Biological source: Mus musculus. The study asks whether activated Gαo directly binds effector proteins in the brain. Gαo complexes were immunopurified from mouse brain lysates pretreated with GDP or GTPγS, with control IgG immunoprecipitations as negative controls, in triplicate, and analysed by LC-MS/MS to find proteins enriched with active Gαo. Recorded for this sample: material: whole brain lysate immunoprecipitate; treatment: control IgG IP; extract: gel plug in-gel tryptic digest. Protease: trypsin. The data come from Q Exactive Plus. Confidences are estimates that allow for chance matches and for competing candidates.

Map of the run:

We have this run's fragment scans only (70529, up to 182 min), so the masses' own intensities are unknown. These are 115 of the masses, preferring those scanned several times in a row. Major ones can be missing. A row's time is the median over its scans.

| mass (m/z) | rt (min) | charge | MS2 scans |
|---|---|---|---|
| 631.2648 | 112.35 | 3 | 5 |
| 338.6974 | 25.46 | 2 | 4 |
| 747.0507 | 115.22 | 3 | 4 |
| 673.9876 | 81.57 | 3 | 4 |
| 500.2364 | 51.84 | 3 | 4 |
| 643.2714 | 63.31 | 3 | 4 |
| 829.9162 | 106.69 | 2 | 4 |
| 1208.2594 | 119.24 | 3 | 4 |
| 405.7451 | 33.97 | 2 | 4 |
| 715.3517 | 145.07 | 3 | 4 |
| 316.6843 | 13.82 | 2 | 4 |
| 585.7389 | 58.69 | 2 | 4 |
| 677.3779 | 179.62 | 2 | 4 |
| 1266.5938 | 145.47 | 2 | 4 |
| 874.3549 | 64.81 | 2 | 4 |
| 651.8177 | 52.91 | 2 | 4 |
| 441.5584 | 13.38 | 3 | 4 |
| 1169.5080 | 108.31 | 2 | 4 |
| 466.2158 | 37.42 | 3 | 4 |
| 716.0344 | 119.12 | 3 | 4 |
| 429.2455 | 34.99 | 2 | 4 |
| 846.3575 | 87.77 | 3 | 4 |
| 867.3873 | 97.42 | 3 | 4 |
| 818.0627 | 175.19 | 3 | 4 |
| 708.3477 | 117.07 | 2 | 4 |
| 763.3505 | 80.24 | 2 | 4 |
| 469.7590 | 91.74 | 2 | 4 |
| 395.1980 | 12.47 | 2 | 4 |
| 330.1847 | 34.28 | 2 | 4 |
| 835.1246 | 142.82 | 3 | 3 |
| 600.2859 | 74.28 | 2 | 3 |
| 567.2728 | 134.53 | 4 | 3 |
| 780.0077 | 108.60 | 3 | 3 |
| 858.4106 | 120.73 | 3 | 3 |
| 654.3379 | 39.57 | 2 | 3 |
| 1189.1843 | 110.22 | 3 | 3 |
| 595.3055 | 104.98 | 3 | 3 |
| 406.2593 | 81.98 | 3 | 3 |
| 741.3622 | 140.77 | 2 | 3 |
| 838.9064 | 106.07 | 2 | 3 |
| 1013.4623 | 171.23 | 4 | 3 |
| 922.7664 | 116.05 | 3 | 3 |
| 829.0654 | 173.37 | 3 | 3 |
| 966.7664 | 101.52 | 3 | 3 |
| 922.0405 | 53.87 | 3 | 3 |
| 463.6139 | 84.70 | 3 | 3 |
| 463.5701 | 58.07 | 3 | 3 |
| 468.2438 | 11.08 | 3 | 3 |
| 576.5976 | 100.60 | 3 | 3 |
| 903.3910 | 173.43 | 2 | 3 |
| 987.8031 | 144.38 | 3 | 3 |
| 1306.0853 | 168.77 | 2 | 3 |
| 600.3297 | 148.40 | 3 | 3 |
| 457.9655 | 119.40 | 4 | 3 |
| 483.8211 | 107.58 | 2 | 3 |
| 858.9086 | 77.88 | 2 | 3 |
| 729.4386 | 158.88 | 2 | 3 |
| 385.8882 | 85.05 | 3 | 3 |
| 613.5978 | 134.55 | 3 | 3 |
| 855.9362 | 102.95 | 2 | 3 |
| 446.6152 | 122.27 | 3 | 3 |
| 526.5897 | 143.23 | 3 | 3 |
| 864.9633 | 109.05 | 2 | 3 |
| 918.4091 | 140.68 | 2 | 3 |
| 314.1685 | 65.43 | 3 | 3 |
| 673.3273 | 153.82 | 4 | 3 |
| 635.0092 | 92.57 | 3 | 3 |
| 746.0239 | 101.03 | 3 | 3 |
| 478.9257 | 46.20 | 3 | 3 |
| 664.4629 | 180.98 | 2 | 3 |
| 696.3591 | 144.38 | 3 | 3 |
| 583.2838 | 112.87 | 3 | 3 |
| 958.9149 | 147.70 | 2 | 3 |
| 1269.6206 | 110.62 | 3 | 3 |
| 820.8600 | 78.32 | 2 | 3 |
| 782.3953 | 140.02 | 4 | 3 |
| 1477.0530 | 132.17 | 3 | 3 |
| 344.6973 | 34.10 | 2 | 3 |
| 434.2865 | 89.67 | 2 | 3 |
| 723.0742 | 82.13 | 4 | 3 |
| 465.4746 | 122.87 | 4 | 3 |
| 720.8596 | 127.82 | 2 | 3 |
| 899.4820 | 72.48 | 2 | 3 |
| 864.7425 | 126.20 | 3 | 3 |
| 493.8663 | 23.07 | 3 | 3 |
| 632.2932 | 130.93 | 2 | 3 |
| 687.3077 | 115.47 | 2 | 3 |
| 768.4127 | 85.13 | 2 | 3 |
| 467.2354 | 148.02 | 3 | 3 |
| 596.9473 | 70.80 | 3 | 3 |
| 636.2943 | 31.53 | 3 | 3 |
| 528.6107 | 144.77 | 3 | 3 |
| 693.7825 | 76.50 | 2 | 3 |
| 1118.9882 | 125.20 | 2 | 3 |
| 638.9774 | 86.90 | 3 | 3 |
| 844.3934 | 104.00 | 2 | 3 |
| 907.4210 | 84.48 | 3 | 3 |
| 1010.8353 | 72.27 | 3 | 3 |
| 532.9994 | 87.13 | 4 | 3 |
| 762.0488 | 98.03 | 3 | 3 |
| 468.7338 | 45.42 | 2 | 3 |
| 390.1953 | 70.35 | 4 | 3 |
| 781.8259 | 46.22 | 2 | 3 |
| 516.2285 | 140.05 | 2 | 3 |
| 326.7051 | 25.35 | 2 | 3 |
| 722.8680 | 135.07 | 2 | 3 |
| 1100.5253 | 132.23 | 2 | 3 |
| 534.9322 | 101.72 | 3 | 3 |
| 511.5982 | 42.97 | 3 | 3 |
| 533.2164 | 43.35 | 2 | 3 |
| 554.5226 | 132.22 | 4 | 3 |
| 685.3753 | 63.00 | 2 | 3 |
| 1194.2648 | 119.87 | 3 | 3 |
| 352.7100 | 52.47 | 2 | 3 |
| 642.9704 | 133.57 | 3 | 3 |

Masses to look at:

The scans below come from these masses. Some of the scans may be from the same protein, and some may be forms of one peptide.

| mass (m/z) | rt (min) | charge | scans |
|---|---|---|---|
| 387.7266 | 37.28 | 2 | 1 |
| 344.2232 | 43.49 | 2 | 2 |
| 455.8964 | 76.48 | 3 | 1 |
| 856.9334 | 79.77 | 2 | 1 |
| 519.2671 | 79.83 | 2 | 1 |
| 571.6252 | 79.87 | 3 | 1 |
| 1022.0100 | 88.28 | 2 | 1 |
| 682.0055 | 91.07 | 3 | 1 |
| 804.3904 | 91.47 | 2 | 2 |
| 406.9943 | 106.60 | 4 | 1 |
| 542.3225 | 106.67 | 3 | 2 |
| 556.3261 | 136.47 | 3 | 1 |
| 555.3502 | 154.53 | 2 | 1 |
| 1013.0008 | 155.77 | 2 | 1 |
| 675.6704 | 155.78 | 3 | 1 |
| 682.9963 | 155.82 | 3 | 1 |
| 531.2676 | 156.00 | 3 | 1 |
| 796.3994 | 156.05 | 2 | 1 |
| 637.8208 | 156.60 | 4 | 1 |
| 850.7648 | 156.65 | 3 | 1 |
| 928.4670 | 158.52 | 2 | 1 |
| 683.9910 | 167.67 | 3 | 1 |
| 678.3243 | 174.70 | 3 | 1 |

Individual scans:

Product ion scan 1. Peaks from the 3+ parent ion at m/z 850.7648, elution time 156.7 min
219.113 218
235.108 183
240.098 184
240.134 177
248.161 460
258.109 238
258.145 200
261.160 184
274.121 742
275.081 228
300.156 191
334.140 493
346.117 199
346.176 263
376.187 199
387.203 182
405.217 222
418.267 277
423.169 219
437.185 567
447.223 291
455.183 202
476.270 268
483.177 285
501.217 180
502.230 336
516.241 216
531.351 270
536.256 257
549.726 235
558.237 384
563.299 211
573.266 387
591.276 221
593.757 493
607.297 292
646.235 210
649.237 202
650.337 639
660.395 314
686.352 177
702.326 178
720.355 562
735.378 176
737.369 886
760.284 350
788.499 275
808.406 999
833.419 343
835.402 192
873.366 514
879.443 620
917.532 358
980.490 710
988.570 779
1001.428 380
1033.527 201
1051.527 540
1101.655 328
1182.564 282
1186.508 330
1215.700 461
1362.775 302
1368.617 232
Putative peptide: C[+57.0215]NAHYNLQNAFNLAEKELGLTK picked at isotope +2
Posterior probability: 99%
Ion assignments:
248.161 → y2
275.081 → b2
300.156 → int(ELG)
346.117 → b3
418.267 → y4
437.185 → b7²⁺
455.183 → a4
483.177 → b4
501.217 → b8²⁺
531.351 → y5
549.726 → b9-NH3²⁺
558.237 → b9²⁺
593.757 → b10²⁺
646.235 → b5
660.395 → y6
760.284 → b6
873.366 → b7
917.532 → y8
988.570 → y9
1001.428 → b8
1101.655 → y10
1186.508 → b10
1215.700 → y11
1362.775 → y12

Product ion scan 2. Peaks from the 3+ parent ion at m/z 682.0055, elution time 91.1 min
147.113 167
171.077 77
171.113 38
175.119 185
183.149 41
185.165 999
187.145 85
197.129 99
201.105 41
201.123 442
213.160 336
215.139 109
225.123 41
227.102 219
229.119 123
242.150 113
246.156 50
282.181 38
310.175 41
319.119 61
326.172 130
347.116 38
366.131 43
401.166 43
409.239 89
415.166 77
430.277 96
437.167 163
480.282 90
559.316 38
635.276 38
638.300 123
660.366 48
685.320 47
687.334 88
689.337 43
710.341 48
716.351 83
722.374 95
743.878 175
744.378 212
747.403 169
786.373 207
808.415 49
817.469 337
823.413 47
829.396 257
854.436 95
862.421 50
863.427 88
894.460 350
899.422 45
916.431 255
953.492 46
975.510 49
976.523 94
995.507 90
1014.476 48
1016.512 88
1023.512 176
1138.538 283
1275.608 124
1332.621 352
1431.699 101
Putative peptide: LVSSPEVGHDEFSTQ[+0.9840]ALAR
Posterior probability: 99%
Ion assignments:
175.119 → y1
185.165 → a2
201.123 → int(EV-CO)
213.160 → b2
227.102 → int(PE)
229.119 → int(EV)
246.156 → y2
282.181 → b3-H2O
326.172 → int(PEV)
401.166 → int(SSPE)
430.277 → y4
559.316 → y5
635.276 → int(PEVGHD)
638.300 → y11²⁺
660.366 → y6
716.351 → y13²⁺
747.403 → y7
829.396 → y15²⁺
894.460 → y8
916.431 → y17²⁺
1023.512 → y9
1138.538 → y10
1275.608 → y11
1332.621 → y12
1431.699 → y13

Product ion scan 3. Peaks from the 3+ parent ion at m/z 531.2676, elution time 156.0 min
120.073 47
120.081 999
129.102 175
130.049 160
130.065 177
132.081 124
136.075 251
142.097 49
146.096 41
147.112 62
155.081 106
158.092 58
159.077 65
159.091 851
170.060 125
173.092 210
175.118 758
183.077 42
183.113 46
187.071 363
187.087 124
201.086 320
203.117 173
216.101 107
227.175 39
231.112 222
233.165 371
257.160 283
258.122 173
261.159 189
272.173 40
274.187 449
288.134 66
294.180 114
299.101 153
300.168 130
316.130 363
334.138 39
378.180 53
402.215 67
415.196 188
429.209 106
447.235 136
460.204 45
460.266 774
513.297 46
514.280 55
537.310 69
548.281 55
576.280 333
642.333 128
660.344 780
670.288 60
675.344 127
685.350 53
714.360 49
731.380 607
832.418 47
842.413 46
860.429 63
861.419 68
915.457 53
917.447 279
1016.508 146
Putative peptide: FLWEVGEAEAWVR
Posterior probability: 99%
Ion assignments:
120.081 → immonium F
158.092 → y1-NH3
159.077 → int(GE-CO)
159.091 → immonium W
173.092 → int(EA-CO)
175.118 → y1
183.077 → int(EA-H2O)
187.071 → int(GE)
201.086 → int(EA)
233.165 → a2
257.160 → y2-NH3
258.122 → int(AW)
261.159 → b2
272.173 → int(LW-CO)
274.187 → y2
288.134 → int(WE-CO)
300.168 → int(LW)
316.130 → int(WE)
415.196 → int(WEV)
429.209 → int(LWE)
447.235 → b3
460.266 → y3
514.280 → y4-NH3
548.281 → a4
576.280 → b4
642.333 → y5-H2O
660.344 → y5
675.344 → b5
714.360 → b6-H2O
731.380 → y6
842.413 → y7-H2O
860.429 → y7
861.419 → b7
917.447 → y8
1016.508 → y9

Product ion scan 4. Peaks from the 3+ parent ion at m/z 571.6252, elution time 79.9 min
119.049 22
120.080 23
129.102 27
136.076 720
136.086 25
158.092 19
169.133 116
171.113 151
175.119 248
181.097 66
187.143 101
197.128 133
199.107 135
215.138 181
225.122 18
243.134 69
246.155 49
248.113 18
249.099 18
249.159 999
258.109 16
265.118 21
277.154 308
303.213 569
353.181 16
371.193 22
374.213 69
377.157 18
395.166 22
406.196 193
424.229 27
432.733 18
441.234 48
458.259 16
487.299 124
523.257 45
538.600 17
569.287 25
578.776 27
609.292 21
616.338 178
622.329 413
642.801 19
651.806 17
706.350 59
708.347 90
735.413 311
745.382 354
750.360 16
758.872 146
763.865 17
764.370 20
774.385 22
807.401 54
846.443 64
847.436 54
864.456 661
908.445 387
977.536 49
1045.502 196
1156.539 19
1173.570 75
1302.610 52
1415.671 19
Putative peptide: VPTLEQHYEELQAR
Posterior probability: 99%
Ion assignments:
136.076 → immonium Y
158.092 → y1-NH3
169.133 → a2
175.119 → y1
197.128 → b2
246.155 → y2
353.181 → int(LEQ-H2O)
371.193 → int(LEQ)
374.213 → y3
377.157 → int(EQH-H2O)
395.166 → int(EQH)
441.234 → int(PTLE)
487.299 → y4
523.257 → y8²⁺
538.600 → y13³⁺
578.776 → y9-NH3²⁺
616.338 → y5
642.801 → y10-H2O²⁺
651.806 → y10²⁺
706.350 → int(PTLEQH)
708.347 → y11²⁺
745.382 → y6
750.360 → y12-NH3²⁺
758.872 → y12²⁺
807.401 → y13²⁺
908.445 → y7
1045.502 → y8
1156.539 → y9-NH3
1173.570 → y9
1302.610 → y10

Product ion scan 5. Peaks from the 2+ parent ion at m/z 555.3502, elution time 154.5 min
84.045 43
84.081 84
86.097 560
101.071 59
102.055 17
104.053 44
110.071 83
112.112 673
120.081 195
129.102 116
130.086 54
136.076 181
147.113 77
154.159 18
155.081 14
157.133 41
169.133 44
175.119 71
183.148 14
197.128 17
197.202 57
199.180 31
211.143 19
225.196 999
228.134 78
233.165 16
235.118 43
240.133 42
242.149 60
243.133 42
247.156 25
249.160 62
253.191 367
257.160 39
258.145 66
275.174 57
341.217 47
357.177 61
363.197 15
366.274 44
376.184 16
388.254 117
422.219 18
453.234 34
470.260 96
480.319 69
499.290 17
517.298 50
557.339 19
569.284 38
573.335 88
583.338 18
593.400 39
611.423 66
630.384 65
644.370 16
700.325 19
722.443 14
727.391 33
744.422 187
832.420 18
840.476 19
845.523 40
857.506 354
Putative peptide: [+26.0157]-LLLNLELQK
Posterior probability: 85%
Also possible: something else (15%)
Ion assignments:
84.045 → immonium E-H2O
84.081 → immonium K-NH3
86.097 → immonium L/I
101.071 → immonium Q
102.055 → immonium E
112.112 → a1
129.102 → y1-H2O
130.086 → y1-NH3
147.113 → y1
225.196 → a2
228.134 → int(LN)
242.149 → int(LQ)
243.133 → int(LE)
253.191 → b2
257.160 → y2-H2O
258.145 → y2-NH3
275.174 → y2
341.217 → int(LLN)
357.177 → int(NLE)
366.274 → b3
388.254 → y3
470.260 → int(LNLE)
480.319 → b4
499.290 → y4-H2O
517.298 → y4
593.400 → b5
630.384 → y5
722.443 → b6
727.391 → y6-NH3
744.422 → y6
840.476 → y7-NH3
857.506 → y7

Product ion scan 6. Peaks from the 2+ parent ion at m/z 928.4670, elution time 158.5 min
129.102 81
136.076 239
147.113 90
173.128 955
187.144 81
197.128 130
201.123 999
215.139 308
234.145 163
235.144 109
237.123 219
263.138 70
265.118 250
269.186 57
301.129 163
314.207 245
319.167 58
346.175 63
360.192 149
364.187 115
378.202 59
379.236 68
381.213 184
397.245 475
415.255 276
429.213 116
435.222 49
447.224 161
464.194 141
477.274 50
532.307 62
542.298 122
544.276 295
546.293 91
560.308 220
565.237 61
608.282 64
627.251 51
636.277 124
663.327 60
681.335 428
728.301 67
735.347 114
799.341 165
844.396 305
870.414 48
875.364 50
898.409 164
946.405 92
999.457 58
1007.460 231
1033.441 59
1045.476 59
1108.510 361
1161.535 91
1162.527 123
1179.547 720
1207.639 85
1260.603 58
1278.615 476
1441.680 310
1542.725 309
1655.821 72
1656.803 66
Putative peptide: SIITYVATYYHYFSK
Posterior probability: 99%
Ion assignments:
129.102 → y1-H2O
136.076 → immonium Y
147.113 → y1
173.128 → a2
187.144 → int(IT-CO)
197.128 → int(IT-H2O)
201.123 → b2
215.139 → int(IT)
234.145 → y2
235.144 → int(YV-CO)
237.123 → int(TY-CO)
263.138 → int(YV)
265.118 → int(TY)
301.129 → int(YH)
314.207 → b3
360.192 → int(ITY-H2O)
364.187 → y3-NH3
378.202 → int(ITY)
381.213 → y3
397.245 → b4-H2O
415.255 → b4
435.222 → int(TYVA)
464.194 → int(YYH)
477.274 → int(ITYV)
544.276 → y4
560.308 → b5-H2O
565.237 → int(TYYH)
627.251 → int(YYHY)
663.327 → y5-H2O
681.335 → y5
844.396 → y6
1007.460 → y7
1108.510 → y8
1161.535 → y9-H2O
1162.527 → y9-NH3
1179.547 → y9
1260.603 → y10-H2O
1278.615 → y10
1441.680 → y11
1542.725 → y12
1655.821 → y13

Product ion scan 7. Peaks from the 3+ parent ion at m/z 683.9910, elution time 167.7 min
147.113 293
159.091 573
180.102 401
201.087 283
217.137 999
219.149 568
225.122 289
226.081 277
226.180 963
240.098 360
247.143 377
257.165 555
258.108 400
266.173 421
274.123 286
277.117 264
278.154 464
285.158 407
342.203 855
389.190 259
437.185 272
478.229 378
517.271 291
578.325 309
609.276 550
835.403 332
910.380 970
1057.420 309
Putative peptide: VFQDLLYLM[+15.9949]DWMAEMK picked at isotope +1
Posterior probability: 90%
Ion assignments:
147.113 → y1
159.091 → immonium W
219.149 → a2
247.143 → b2
278.154 → y2
342.203 → int(DLL)
389.190 → y3-H2O
478.229 → y4
609.276 → y5
910.380 → y7
1057.420 → y8

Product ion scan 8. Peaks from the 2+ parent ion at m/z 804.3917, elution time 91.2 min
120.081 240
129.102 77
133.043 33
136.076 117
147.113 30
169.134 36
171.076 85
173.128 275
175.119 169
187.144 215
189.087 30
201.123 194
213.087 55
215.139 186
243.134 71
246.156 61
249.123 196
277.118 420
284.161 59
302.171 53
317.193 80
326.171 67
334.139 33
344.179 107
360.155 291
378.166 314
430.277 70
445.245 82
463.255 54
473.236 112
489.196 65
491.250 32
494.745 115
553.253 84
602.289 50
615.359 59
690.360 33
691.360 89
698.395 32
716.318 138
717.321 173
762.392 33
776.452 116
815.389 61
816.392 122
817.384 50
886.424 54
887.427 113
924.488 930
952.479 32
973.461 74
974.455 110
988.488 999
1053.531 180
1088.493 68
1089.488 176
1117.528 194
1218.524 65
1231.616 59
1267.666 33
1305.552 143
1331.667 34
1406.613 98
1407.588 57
Putative peptide: FETLEPEM[+15.9949]NALAAR
Posterior probability: 99%
Ion assignments:
120.081 → immonium F
175.119 → y1
187.144 → int(TL-CO)
215.139 → int(TL)
243.134 → int(LE)
246.156 → y2
249.123 → a2
277.118 → b2
317.193 → y3
326.171 → int(ETL-H2O)
344.179 → int(ETL)
360.155 → b3-H2O
378.166 → b3
430.277 → y4
463.255 → a4
473.236 → b4-H2O
491.250 → b4
494.745 → y9²⁺
615.359 → y6
698.395 → y7-CH4SO
762.392 → y7
924.488 → y9-CH4SO
988.488 → y9
1053.531 → y10-CH4SO
1117.528 → y10
1267.666 → y12-CH4SO
1331.667 → y12

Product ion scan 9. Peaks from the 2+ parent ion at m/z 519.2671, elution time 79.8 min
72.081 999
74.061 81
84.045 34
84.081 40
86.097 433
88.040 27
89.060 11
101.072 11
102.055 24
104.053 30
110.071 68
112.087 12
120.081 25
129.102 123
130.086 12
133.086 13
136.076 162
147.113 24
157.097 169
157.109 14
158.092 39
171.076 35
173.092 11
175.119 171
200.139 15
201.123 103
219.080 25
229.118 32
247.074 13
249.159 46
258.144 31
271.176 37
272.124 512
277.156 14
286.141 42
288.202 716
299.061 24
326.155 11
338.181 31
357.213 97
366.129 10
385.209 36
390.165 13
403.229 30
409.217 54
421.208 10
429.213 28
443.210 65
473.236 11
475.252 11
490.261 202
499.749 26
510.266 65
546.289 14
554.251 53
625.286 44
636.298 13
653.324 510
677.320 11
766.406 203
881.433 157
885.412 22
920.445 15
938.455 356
Putative peptide: VGDLYSDLR
Posterior probability: 99%
Ion assignments:
72.081 → immonium V
86.097 → immonium L/I
88.040 → immonium D
112.087 → immonium R-NH3
129.102 → a2
136.076 → immonium Y
157.097 → b2
157.109 → y1-H2O
158.092 → y1-NH3
175.119 → y1
201.123 → int(DL-CO)
229.118 → int(DL)
249.159 → int(LY-CO)
271.176 → y2-NH3
272.124 → b3
277.156 → int(LY)
286.141 → int(GDL)
288.202 → y2
357.213 → a4
366.129 → int(YSD)
385.209 → b4
403.229 → y3
473.236 → y4-NH3
490.261 → y4
636.298 → y5-NH3
653.324 → y5
766.406 → y6
881.433 → y7
920.445 → y8-H2O
938.455 → y8

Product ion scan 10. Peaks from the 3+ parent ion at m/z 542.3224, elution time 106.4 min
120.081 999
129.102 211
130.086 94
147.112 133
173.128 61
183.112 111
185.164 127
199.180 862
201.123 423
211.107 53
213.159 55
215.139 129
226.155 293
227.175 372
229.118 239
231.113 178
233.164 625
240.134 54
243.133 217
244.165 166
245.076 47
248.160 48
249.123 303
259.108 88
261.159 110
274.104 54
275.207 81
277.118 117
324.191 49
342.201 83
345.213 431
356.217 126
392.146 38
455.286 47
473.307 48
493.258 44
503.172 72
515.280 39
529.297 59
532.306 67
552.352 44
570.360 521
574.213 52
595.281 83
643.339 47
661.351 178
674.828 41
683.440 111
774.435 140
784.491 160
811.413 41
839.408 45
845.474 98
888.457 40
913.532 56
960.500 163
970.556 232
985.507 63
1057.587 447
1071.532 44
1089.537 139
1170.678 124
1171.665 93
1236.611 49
Putative peptide: LLEVLSGETLPKPTK
Posterior probability: 99%
Ion assignments:
129.102 → y1-H2O
130.086 → y1-NH3
147.112 → y1
199.180 → a2
227.175 → b2
248.160 → y2
274.104 → int(SGE)
324.191 → int(LEV-H2O)
342.201 → int(LEV)
345.213 → y3
356.217 → b3
455.286 → b4
473.307 → y4
529.297 → y10²⁺
552.352 → y5-H2O
570.360 → y5
683.440 → y6
784.491 → y7
913.532 → y8
970.556 → y9
1057.587 → y10
1170.678 → y11

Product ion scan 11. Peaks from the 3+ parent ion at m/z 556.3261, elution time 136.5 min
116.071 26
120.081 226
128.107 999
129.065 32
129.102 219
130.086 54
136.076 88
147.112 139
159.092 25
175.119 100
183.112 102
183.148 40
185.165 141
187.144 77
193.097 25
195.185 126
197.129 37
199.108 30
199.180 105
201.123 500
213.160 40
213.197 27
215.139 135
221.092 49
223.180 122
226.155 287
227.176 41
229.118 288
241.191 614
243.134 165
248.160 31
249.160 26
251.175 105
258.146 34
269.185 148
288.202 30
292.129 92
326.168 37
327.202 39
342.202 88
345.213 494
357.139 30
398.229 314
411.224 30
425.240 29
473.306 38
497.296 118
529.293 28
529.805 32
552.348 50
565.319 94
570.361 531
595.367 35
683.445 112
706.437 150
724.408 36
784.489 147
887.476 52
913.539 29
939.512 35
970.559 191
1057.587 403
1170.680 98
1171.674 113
Relative to scan 10, this peptide measures about 42.01 Da heavier. The peaks in common include that scan's y5, y6, y7, y8, y9, y10, y10²⁺ and y11. Shifted by that mass: scan 10's b2 to 269.185, b3 to 398.229, b4 to 497.296.
Putative peptide: [+42.0106]-LLEVLSGETLPKPTK
Posterior probability: 80%
Also possible: something else (20%)
Ion assignments:
116.071 → y2-NH3²⁺
128.107 → a1
129.102 → y1-H2O
130.086 → y1-NH3
147.112 → y1
183.112 → int(LS-H2O)
185.165 → int(VL-CO)
187.144 → int(TL-CO)
197.129 → int(TL-H2O)
199.108 → int(PT)
201.123 → int(LS)
213.160 → int(VL)
215.139 → int(TL)
226.155 → int(PK)
229.118 → int(EV)
241.191 → a2
243.134 → int(LE)
248.160 → y2
251.175 → b2-H2O
258.146 → int(LSG)
269.185 → b2
327.202 → y3-H2O
342.202 → int(LEV)
345.213 → y3
398.229 → b3
473.306 → y4
497.296 → b4
529.293 → y10²⁺
552.348 → y5-H2O
570.361 → y5
683.445 → y6
784.489 → y7
913.539 → y8
970.559 → y9
1057.587 → y10
1170.680 → y11
1171.674 → y11+i

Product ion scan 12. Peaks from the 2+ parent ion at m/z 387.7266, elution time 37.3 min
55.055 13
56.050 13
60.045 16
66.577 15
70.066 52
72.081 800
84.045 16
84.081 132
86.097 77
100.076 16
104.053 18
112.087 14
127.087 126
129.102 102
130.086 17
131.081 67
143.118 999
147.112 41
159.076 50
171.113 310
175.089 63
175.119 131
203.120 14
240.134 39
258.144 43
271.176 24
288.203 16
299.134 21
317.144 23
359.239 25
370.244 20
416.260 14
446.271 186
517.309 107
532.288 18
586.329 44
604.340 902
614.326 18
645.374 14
Putative peptide: AVSASALR
Posterior probability: 99%
Ion assignments:
60.045 → immonium S
72.081 → immonium V
86.097 → immonium L/I
112.087 → immonium R-NH3
131.081 → int(SA-CO)
143.118 → a2
159.076 → int(SA)
171.113 → b2
175.119 → y1
240.134 → b3-H2O
258.144 → b3
271.176 → y2-NH3
288.203 → y2
317.144 → int(SASA)
359.239 → y3
446.271 → y4
517.309 → y5
586.329 → y6-H2O
604.340 → y6

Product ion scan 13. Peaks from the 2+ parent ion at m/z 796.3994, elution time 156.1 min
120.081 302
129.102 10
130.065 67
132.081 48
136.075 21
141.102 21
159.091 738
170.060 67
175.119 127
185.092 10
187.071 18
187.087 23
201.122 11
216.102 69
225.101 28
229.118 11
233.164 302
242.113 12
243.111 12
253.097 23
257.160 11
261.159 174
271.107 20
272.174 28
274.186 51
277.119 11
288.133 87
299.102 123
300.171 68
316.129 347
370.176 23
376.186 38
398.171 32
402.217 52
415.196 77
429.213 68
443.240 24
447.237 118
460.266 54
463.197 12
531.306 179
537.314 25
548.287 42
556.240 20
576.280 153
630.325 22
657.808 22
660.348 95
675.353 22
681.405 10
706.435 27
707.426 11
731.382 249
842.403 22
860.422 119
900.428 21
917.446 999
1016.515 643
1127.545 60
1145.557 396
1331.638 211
Same neutral mass as scan 3, at another charge and at about the same time. Shared peaks include that scan's y1, y2, y3, y5, y6, y7, y8 and y9.
Putative peptide: FLWEVGEAEAWVR
Posterior probability: 99%
Ion assignments:
120.081 → immonium F
159.091 → immonium W
175.119 → y1
187.071 → int(GE)
201.122 → int(EV-CO)
229.118 → int(EV)
233.164 → a2
257.160 → y2-NH3
261.159 → b2
272.174 → int(LW-CO)
274.186 → y2
288.133 → int(WE-CO)
300.171 → int(LW)
316.129 → int(WE)
415.196 → int(WEV)
429.213 → int(LWE)
443.240 → y3-NH3
447.237 → b3
460.266 → y3
531.306 → y4
548.287 → a4
576.280 → b4
657.808 → y11-NH3²⁺
660.348 → y5
675.353 → b5
731.382 → y6
860.422 → y7
900.428 → y8-NH3
917.446 → y8
1016.515 → y9
1127.545 → y10-H2O
1145.557 → y10
1331.638 → y11

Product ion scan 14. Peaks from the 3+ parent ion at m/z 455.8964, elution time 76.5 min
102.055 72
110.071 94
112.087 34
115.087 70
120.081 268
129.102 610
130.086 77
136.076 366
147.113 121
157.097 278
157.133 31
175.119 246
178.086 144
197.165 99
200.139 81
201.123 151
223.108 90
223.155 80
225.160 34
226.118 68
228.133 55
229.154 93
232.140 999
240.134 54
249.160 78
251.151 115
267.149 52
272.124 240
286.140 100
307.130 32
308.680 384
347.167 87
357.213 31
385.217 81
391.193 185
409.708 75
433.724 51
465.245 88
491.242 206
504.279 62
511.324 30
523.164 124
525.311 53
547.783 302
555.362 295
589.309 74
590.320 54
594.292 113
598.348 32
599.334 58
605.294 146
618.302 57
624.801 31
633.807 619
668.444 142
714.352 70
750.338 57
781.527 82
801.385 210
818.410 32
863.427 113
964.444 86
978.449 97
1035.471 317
Compared with scan 9, this peptide measures about 328.15 Da heavier. Recurring here: scan 9's b2, b3 and y1. Shifted by that mass: scan 9's y4 to 818.410 (y7 here).
Putative peptide: VGDLYSDLRDGR
Posterior probability: 99%
Ion assignments:
112.087 → immonium R-NH3
129.102 → a2
136.076 → immonium Y
157.097 → b2
175.119 → y1
232.140 → y2
272.124 → b3
286.140 → int(GDL)
308.680 → y5²⁺
347.167 → y3
385.217 → int(DLR)
409.708 → y7²⁺
491.242 → y8²⁺
547.783 → y9²⁺
598.348 → y5-H2O
605.294 → y10²⁺
624.801 → y11-H2O²⁺
633.807 → y11²⁺
714.352 → y6-NH3
801.385 → y7-NH3
818.410 → y7
964.444 → y8-NH3

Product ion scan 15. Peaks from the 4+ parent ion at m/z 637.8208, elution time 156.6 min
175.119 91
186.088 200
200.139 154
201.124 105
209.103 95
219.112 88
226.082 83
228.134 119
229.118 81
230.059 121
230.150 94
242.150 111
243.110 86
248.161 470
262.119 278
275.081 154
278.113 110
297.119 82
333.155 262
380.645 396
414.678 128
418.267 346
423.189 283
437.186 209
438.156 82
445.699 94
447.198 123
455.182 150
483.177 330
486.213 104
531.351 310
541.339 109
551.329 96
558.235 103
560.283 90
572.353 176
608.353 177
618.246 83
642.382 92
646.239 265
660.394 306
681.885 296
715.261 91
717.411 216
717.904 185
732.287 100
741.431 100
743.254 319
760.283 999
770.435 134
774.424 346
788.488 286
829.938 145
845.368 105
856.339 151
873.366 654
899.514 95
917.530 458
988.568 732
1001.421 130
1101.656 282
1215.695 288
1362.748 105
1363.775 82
Putative peptide: C[+57.0215]NAHYNLQNAFNLAEKELGLTK
Posterior probability: 99%
Ion assignments:
186.088 → int(NA)
200.139 → int(NL-CO)
201.124 → y4-NH3²⁺
209.103 → int(AH)
219.112 → int(AF)
228.134 → int(NL)
230.150 → y2-H2O
242.150 → int(LQ)
243.110 → int(QN)
248.161 → y2
262.119 → int(FN)
275.081 → b2
278.113 → int(YN)
333.155 → int(NAF)
380.645 → b6²⁺
418.267 → y4
437.186 → b7²⁺
447.198 → int(NAFN)
455.182 → a4
483.177 → b4
486.213 → int(NAHY)
531.351 → y5
551.329 → y10²⁺
558.235 → b9²⁺
608.353 → y11²⁺
618.246 → a5
642.382 → y6-H2O
646.239 → b5
660.394 → y6
681.885 → y12²⁺
732.287 → a6
743.254 → b6-NH3
760.283 → b6
774.424 → y14²⁺
788.488 → y7
829.938 → y15-NH3²⁺
845.368 → a7
856.339 → b7-NH3
873.366 → b7
899.514 → y8-H2O
917.530 → y8
988.568 → y9
1001.421 → b8
1101.656 → y10
1215.695 → y11

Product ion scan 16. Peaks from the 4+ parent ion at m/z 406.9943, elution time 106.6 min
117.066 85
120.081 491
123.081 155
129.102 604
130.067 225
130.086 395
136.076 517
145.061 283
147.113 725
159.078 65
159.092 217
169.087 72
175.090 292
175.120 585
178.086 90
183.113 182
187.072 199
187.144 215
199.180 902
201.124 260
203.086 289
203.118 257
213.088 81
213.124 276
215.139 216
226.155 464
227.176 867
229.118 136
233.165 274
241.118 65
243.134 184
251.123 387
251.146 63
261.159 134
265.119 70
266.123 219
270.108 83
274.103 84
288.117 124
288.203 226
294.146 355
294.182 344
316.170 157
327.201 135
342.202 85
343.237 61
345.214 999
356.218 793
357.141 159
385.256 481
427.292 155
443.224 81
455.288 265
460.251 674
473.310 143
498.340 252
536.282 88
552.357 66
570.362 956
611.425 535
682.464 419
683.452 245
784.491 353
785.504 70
The same neutral mass as scan 10, at another charge and at about the same time. Shared peaks include that scan's b3, b4, y1, y3, y4, y5, y6 and y7.
Putative peptide: LLEVLSGETLPKPTK
Posterior probability: 99%
Ion assignments:
129.102 → y1-H2O
130.086 → y1-NH3
147.113 → y1
199.180 → a2
227.176 → b2
270.108 → int(GET-H2O)
274.103 → int(SGE)
288.117 → int(GET)
327.201 → y3-H2O
342.202 → int(LEV)
345.214 → y3
356.218 → b3
427.292 → a4
455.288 → b4
473.310 → y4
552.357 → y5-H2O
570.362 → y5
683.452 → y6
784.491 → y7

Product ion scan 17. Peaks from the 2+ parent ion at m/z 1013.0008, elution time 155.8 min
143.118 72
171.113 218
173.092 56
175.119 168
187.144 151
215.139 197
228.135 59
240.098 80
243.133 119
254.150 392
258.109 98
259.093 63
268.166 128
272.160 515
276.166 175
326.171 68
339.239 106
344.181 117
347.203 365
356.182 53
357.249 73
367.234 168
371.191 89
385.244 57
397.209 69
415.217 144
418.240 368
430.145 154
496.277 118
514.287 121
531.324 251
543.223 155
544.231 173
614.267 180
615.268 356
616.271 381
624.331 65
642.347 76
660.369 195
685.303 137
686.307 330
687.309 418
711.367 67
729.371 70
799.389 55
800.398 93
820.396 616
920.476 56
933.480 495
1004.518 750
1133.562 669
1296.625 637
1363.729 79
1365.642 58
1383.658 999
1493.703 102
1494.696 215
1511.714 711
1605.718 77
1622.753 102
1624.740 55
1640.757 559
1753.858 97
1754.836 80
Putative peptide: VATLEQSYEALC[+57.0215]ELAATR
Posterior probability: 99%
Ion assignments:
143.118 → a2
171.113 → b2
173.092 → int(AT)
175.119 → y1
187.144 → int(TL-CO)
215.139 → int(TL)
240.098 → int(EQ-H2O)
243.133 → int(LE)
254.150 → b3-H2O
258.109 → int(EQ)
272.160 → b3
276.166 → y2
326.171 → int(TLE-H2O)
344.181 → int(TLE)
347.203 → y3
357.249 → a4
367.234 → b4-H2O
371.191 → int(LEQ)
385.244 → b4
415.217 → int(ATLE)
418.240 → y4
496.277 → b5-H2O
514.287 → b5
531.324 → y5
624.331 → b6-H2O
642.347 → b6
660.369 → y6
711.367 → b7-H2O
729.371 → b7
820.396 → y7
933.480 → y8
1004.518 → y9
1133.562 → y10
1296.625 → y11
1365.642 → b12
1383.658 → y12
1493.703 → y13-H2O
1511.714 → y13
1622.753 → y14-H2O
1640.757 → y14

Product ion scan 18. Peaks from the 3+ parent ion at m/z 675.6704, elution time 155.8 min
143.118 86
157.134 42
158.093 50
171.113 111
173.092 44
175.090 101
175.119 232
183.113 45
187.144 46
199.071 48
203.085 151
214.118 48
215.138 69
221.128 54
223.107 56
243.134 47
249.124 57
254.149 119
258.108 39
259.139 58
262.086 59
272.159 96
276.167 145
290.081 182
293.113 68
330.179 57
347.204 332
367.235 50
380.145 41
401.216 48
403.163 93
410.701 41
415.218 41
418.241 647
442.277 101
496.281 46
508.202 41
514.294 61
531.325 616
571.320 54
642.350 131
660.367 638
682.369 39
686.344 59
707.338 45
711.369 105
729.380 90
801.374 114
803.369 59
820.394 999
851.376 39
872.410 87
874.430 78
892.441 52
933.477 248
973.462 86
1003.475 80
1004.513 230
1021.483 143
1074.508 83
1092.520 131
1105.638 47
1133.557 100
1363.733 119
Same neutral mass as scan 17, at another charge and at about the same time. Shared peaks include that scan's y3, y4, y5, y6, y7, y8, y9 and y10.
Putative peptide: VATLEQSYEALC[+57.0215]ELAATR
Posterior probability: 99%
Ion assignments:
143.118 → a2
158.093 → y1-NH3
171.113 → b2
173.092 → int(AT)
175.119 → y1
187.144 → int(TL-CO)
215.138 → int(TL)
243.134 → int(LE)
254.149 → b3-H2O
258.108 → int(EQ)
259.139 → y2-NH3
262.086 → int(C[+57.0215]E-CO)
272.159 → b3
276.167 → y2
290.081 → int(C[+57.0215]E)
293.113 → int(YE)
330.179 → y3-NH3
347.204 → y3
367.235 → b4-H2O
380.145 → int(SYE)
401.216 → y4-NH3
403.163 → int(LC[+57.0215]E)
410.701 → y7²⁺
415.218 → int(ATLE)
418.241 → y4
496.281 → b5-H2O
508.202 → int(EQSY)
531.325 → y5
642.350 → b6
660.367 → y6
711.369 → b7-H2O
729.380 → b7
803.369 → y7-NH3
820.394 → y7
874.430 → b8-H2O
892.441 → b8
933.477 → y8
1003.475 → b9-H2O
1004.513 → y9
1021.483 → b9
1074.508 → b10-H2O
1092.520 → b10
1133.557 → y10

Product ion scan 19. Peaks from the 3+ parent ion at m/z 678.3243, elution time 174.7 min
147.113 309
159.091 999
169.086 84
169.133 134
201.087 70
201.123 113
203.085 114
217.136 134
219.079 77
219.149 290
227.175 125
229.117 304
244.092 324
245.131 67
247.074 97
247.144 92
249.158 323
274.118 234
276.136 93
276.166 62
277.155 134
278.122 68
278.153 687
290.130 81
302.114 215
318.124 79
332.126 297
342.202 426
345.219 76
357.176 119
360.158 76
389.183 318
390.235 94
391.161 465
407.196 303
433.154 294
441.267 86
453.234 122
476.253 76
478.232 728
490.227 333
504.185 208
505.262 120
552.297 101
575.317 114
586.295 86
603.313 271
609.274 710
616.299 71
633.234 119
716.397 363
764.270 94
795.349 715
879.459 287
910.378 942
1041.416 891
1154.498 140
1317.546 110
Putative peptide: VFQDLLYLMDWMAEMK
Posterior probability: 99%
Ion assignments:
147.113 → y1
159.091 → immonium W
201.087 → int(AE)
201.123 → int(DL-CO)
203.085 → int(MA)
217.136 → int(LM-CO)
219.079 → int(MD-CO)
219.149 → a2
227.175 → int(LL)
229.117 → int(DL)
244.092 → int(QD)
245.131 → int(LM)
247.074 → int(MD)
247.144 → b2
249.158 → int(LY-CO)
274.118 → int(DW-CO)
276.136 → int(FQ)
277.155 → int(LY)
278.153 → y2
290.130 → int(WM-CO)
302.114 → int(DW)
318.124 → int(WM)
332.126 → int(MAE)
342.202 → int(DLL)
357.176 → int(QDL)
360.158 → int(LMD)
389.183 → y3-H2O
390.235 → int(LLY)
391.161 → int(FQD)
407.196 → y3
433.154 → int(MDW)
478.232 → y4
490.227 → b4
505.262 → int(DLLY)
575.317 → a5
603.313 → b5
609.274 → y5
716.397 → b6
795.349 → y6
879.459 → b7
910.378 → y7
1041.416 → y8
1154.498 → y9

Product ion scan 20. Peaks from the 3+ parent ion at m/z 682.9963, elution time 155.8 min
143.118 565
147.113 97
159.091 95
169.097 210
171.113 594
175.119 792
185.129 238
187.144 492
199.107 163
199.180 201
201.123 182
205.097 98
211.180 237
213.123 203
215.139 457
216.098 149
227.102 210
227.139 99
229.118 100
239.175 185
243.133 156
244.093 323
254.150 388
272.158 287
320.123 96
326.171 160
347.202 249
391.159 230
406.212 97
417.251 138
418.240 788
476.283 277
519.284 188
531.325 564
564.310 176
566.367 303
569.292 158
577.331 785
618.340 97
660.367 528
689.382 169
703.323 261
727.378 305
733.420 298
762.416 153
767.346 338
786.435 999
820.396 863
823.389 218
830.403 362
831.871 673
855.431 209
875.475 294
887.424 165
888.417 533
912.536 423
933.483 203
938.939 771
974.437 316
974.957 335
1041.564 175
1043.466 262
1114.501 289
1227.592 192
Against scan 18, the neutral mass is about 21.98 Da heavier. Shared peaks include scan 18's b3, y1, y3, y4, y5, y6, y7 and y8. Moved by the same mass: that scan's b9 to 1043.466, b10 to 1114.501.
Putative peptide: VATLEQSYEALC[+57.0215]ELAATR + a sodium ion in place of a proton (+21.982 Da) (site open)
Posterior probability: 90%
Ion assignments:
143.118 → a2
171.113 → b2
175.119 → y1
185.129 → int(AL)
187.144 → int(TL-CO)
215.139 → int(TL)
216.098 → int(QS)
243.133 → int(LE)
254.150 → b3-H2O
272.158 → b3
347.202 → y3
418.240 → y4
531.325 → y5
660.367 → y6
703.323 → y12²⁺
767.346 → y13²⁺
820.396 → y7
831.871 → y14²⁺
888.417 → y15²⁺
933.483 → y8
938.939 → y16²⁺
1043.466 → b9
1114.501 → b10
1227.592 → b11

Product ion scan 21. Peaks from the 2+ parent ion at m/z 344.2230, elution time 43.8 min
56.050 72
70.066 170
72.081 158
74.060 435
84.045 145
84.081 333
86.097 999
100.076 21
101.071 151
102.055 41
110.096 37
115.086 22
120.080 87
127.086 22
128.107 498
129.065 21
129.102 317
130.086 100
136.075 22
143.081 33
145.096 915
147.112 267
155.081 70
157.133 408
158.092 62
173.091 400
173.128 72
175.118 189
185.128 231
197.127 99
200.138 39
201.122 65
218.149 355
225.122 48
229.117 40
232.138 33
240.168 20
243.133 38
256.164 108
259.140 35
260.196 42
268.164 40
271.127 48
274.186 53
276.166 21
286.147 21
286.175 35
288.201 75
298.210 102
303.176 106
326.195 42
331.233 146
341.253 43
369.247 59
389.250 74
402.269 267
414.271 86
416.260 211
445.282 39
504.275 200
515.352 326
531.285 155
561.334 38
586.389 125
Putative peptide: TALAAKI
Posterior probability: 98%
Ion assignments:
74.060 → a1
84.081 → immonium K-NH3
86.097 → immonium L/I
145.096 → a2
155.081 → b2-H2O
173.091 → b2
256.164 → int(ALA)
260.196 → y2
268.164 → b3-H2O
286.175 → b3
331.233 → y3
402.269 → y4
515.352 → y5
586.389 → y6

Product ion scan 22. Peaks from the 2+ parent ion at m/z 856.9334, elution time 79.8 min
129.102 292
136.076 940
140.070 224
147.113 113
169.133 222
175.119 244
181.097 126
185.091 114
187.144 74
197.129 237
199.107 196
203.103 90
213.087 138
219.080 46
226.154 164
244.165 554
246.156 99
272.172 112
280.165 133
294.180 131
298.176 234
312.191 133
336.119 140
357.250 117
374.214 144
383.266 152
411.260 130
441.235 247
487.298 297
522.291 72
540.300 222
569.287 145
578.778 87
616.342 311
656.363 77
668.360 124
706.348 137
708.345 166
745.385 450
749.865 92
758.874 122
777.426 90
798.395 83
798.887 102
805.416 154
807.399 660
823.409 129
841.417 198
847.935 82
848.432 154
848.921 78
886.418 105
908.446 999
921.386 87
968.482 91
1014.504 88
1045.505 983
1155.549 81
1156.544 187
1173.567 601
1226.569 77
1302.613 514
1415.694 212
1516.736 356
Same neutral mass as scan 4, at another charge and at about the same time. Recurring here: scan 4's y6, y7, y8, y9, y10, y11²⁺, y12²⁺ and y13²⁺.
Putative peptide: VPTLEQHYEELQAR
Posterior probability: 99%
Ion assignments:
136.076 → immonium Y
169.133 → a2
175.119 → y1
181.097 → int(PT-H2O)
197.129 → b2
199.107 → int(PT)
246.156 → y2
280.165 → b3-H2O
294.180 → int(PTL-H2O)
298.176 → b3
312.191 → int(PTL)
374.214 → y3
383.266 → a4
411.260 → b4
441.235 → int(PTLE)
487.298 → y4
522.291 → b5-H2O
540.300 → b5
578.778 → y9-NH3²⁺
616.342 → y5
668.360 → b6
706.348 → int(PTLEQH)
708.345 → y11²⁺
745.385 → y6
749.865 → y12-H2O²⁺
758.874 → y12²⁺
777.426 → a7
798.395 → y13-H2O²⁺
798.887 → y13-NH3²⁺
805.416 → b7
807.399 → y13²⁺
847.935 → precursor-H2O²⁺
848.432 → precursor-H2O²⁺+i
908.446 → y7
968.482 → b8
1045.505 → y8
1155.549 → y9-H2O
1156.544 → y9-NH3
1173.567 → y9
1226.569 → b10
1302.613 → y10
1415.694 → y11
1516.736 → y12

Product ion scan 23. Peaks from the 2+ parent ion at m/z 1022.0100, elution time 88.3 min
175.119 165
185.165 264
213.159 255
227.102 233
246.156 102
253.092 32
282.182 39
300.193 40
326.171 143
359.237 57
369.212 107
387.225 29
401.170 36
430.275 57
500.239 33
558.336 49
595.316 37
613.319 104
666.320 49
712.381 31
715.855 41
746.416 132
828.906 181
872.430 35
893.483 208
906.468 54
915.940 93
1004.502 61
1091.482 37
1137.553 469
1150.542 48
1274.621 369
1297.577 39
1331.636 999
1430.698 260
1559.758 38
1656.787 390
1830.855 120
Against scan 2, this peptide measures about 0.99 Da lighter. Shared peaks include that scan's b2, y1, y2 and y4. Shifted by that mass: scan 2's y5 to 558.336, y7 to 746.416, y8 to 893.483, y10 to 1137.553, y11 to 1274.621.
Putative peptide: LVSSPEVGHDEFSTQALAR
Posterior probability: 99%
Ion assignments:
175.119 → y1
185.165 → a2
213.159 → b2
227.102 → int(PE)
246.156 → y2
253.092 → int(HD)
282.182 → b3-H2O
300.193 → b3
326.171 → int(PEV)
359.237 → y3
369.212 → b4-H2O
387.225 → b4
430.275 → y4
558.336 → y5
595.316 → b6-H2O
613.319 → b6
666.320 → y12²⁺
712.381 → b7
715.855 → y13²⁺
746.416 → y7
828.906 → y15²⁺
872.430 → y16²⁺
893.483 → y8
906.468 → b9
915.940 → y17²⁺
1004.502 → y9-H2O
1137.553 → y10
1150.542 → b11
1274.621 → y11
1331.636 → y12
1430.698 → y13
1559.758 → y14
1656.787 → y15
1830.855 → y17

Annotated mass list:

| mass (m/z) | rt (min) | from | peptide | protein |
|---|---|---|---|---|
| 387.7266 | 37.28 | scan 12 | AVSASALR | Sptbn2 |
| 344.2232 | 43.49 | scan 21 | TALAAKI | Nsf |
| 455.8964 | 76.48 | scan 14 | VGDLYSDLRDGR | Sptbn2 |
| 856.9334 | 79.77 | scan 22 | VPTLEQHYEELQAR | Sptbn2 |
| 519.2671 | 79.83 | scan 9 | VGDLYSDLR | Sptbn2 |
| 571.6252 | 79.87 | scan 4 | VPTLEQHYEELQAR | Sptbn2 |
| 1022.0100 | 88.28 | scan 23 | LVSSPEVGHDEFSTQALAR | Sptbn2 |
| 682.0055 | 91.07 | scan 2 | LVSSPEVGHDEFSTQ[+0.9840]ALAR | Sptbn2 |
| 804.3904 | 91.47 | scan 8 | FETLEPEM[+15.9949]NALAAR | Sptbn2 |
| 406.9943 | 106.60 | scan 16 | LLEVLSGETLPKPTK | Sptbn2 |
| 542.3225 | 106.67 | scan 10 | LLEVLSGETLPKPTK | Sptbn2 |
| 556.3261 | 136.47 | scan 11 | [+42.0106]-LLEVLSGETLPKPTK (uncertain) | Sptbn2, if the peptide is right |
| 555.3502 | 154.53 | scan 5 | [+26.0157]-LLLNLELQK | Sptbn2 |
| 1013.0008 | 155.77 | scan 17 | VATLEQSYEALC[+57.0215]ELAATR | Sptbn2 |
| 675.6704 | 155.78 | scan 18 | VATLEQSYEALC[+57.0215]ELAATR | Sptbn2 |
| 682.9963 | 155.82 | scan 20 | VATLEQSYEALC[+57.0215]ELAATR with a sodium ion in place of a proton (+21.982 Da); the site is not settled | Sptbn2 |
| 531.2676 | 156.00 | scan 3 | FLWEVGEAEAWVR | Sptbn2 |
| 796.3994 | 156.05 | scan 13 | FLWEVGEAEAWVR | Sptbn2 |
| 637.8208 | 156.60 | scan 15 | C[+57.0215]NAHYNLQNAFNLAEKELGLTK | Sptbn2 |
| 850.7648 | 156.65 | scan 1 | C[+57.0215]NAHYNLQNAFNLAEKELGLTK picked at isotope +2 | Sptbn2 |
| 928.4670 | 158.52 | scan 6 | SIITYVATYYHYFSK | Sptbn2 |
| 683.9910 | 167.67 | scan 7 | VFQDLLYLM[+15.9949]DWMAEMK picked at isotope +1 | Sptbn2 |
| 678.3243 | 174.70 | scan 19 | VFQDLLYLMDWMAEMK | Sptbn2 |

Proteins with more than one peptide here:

- Scans 1, 2, 3, 4, 5, 6, 7, 8, 9, 10, 12, 13, 14, 15, 16, 17, 18, 19, 20, 22 and 23: 13 peptides of Spectrin beta chain (Sptbn2, Q68FG2). These scans cover residues 78-89, 94-108, 231-252, 268-282, 527-551, 589-596, 616-633, 646-658, 769-787, 827-840 and 894-907 of its 2388 residues. Scan 11 may belong here too.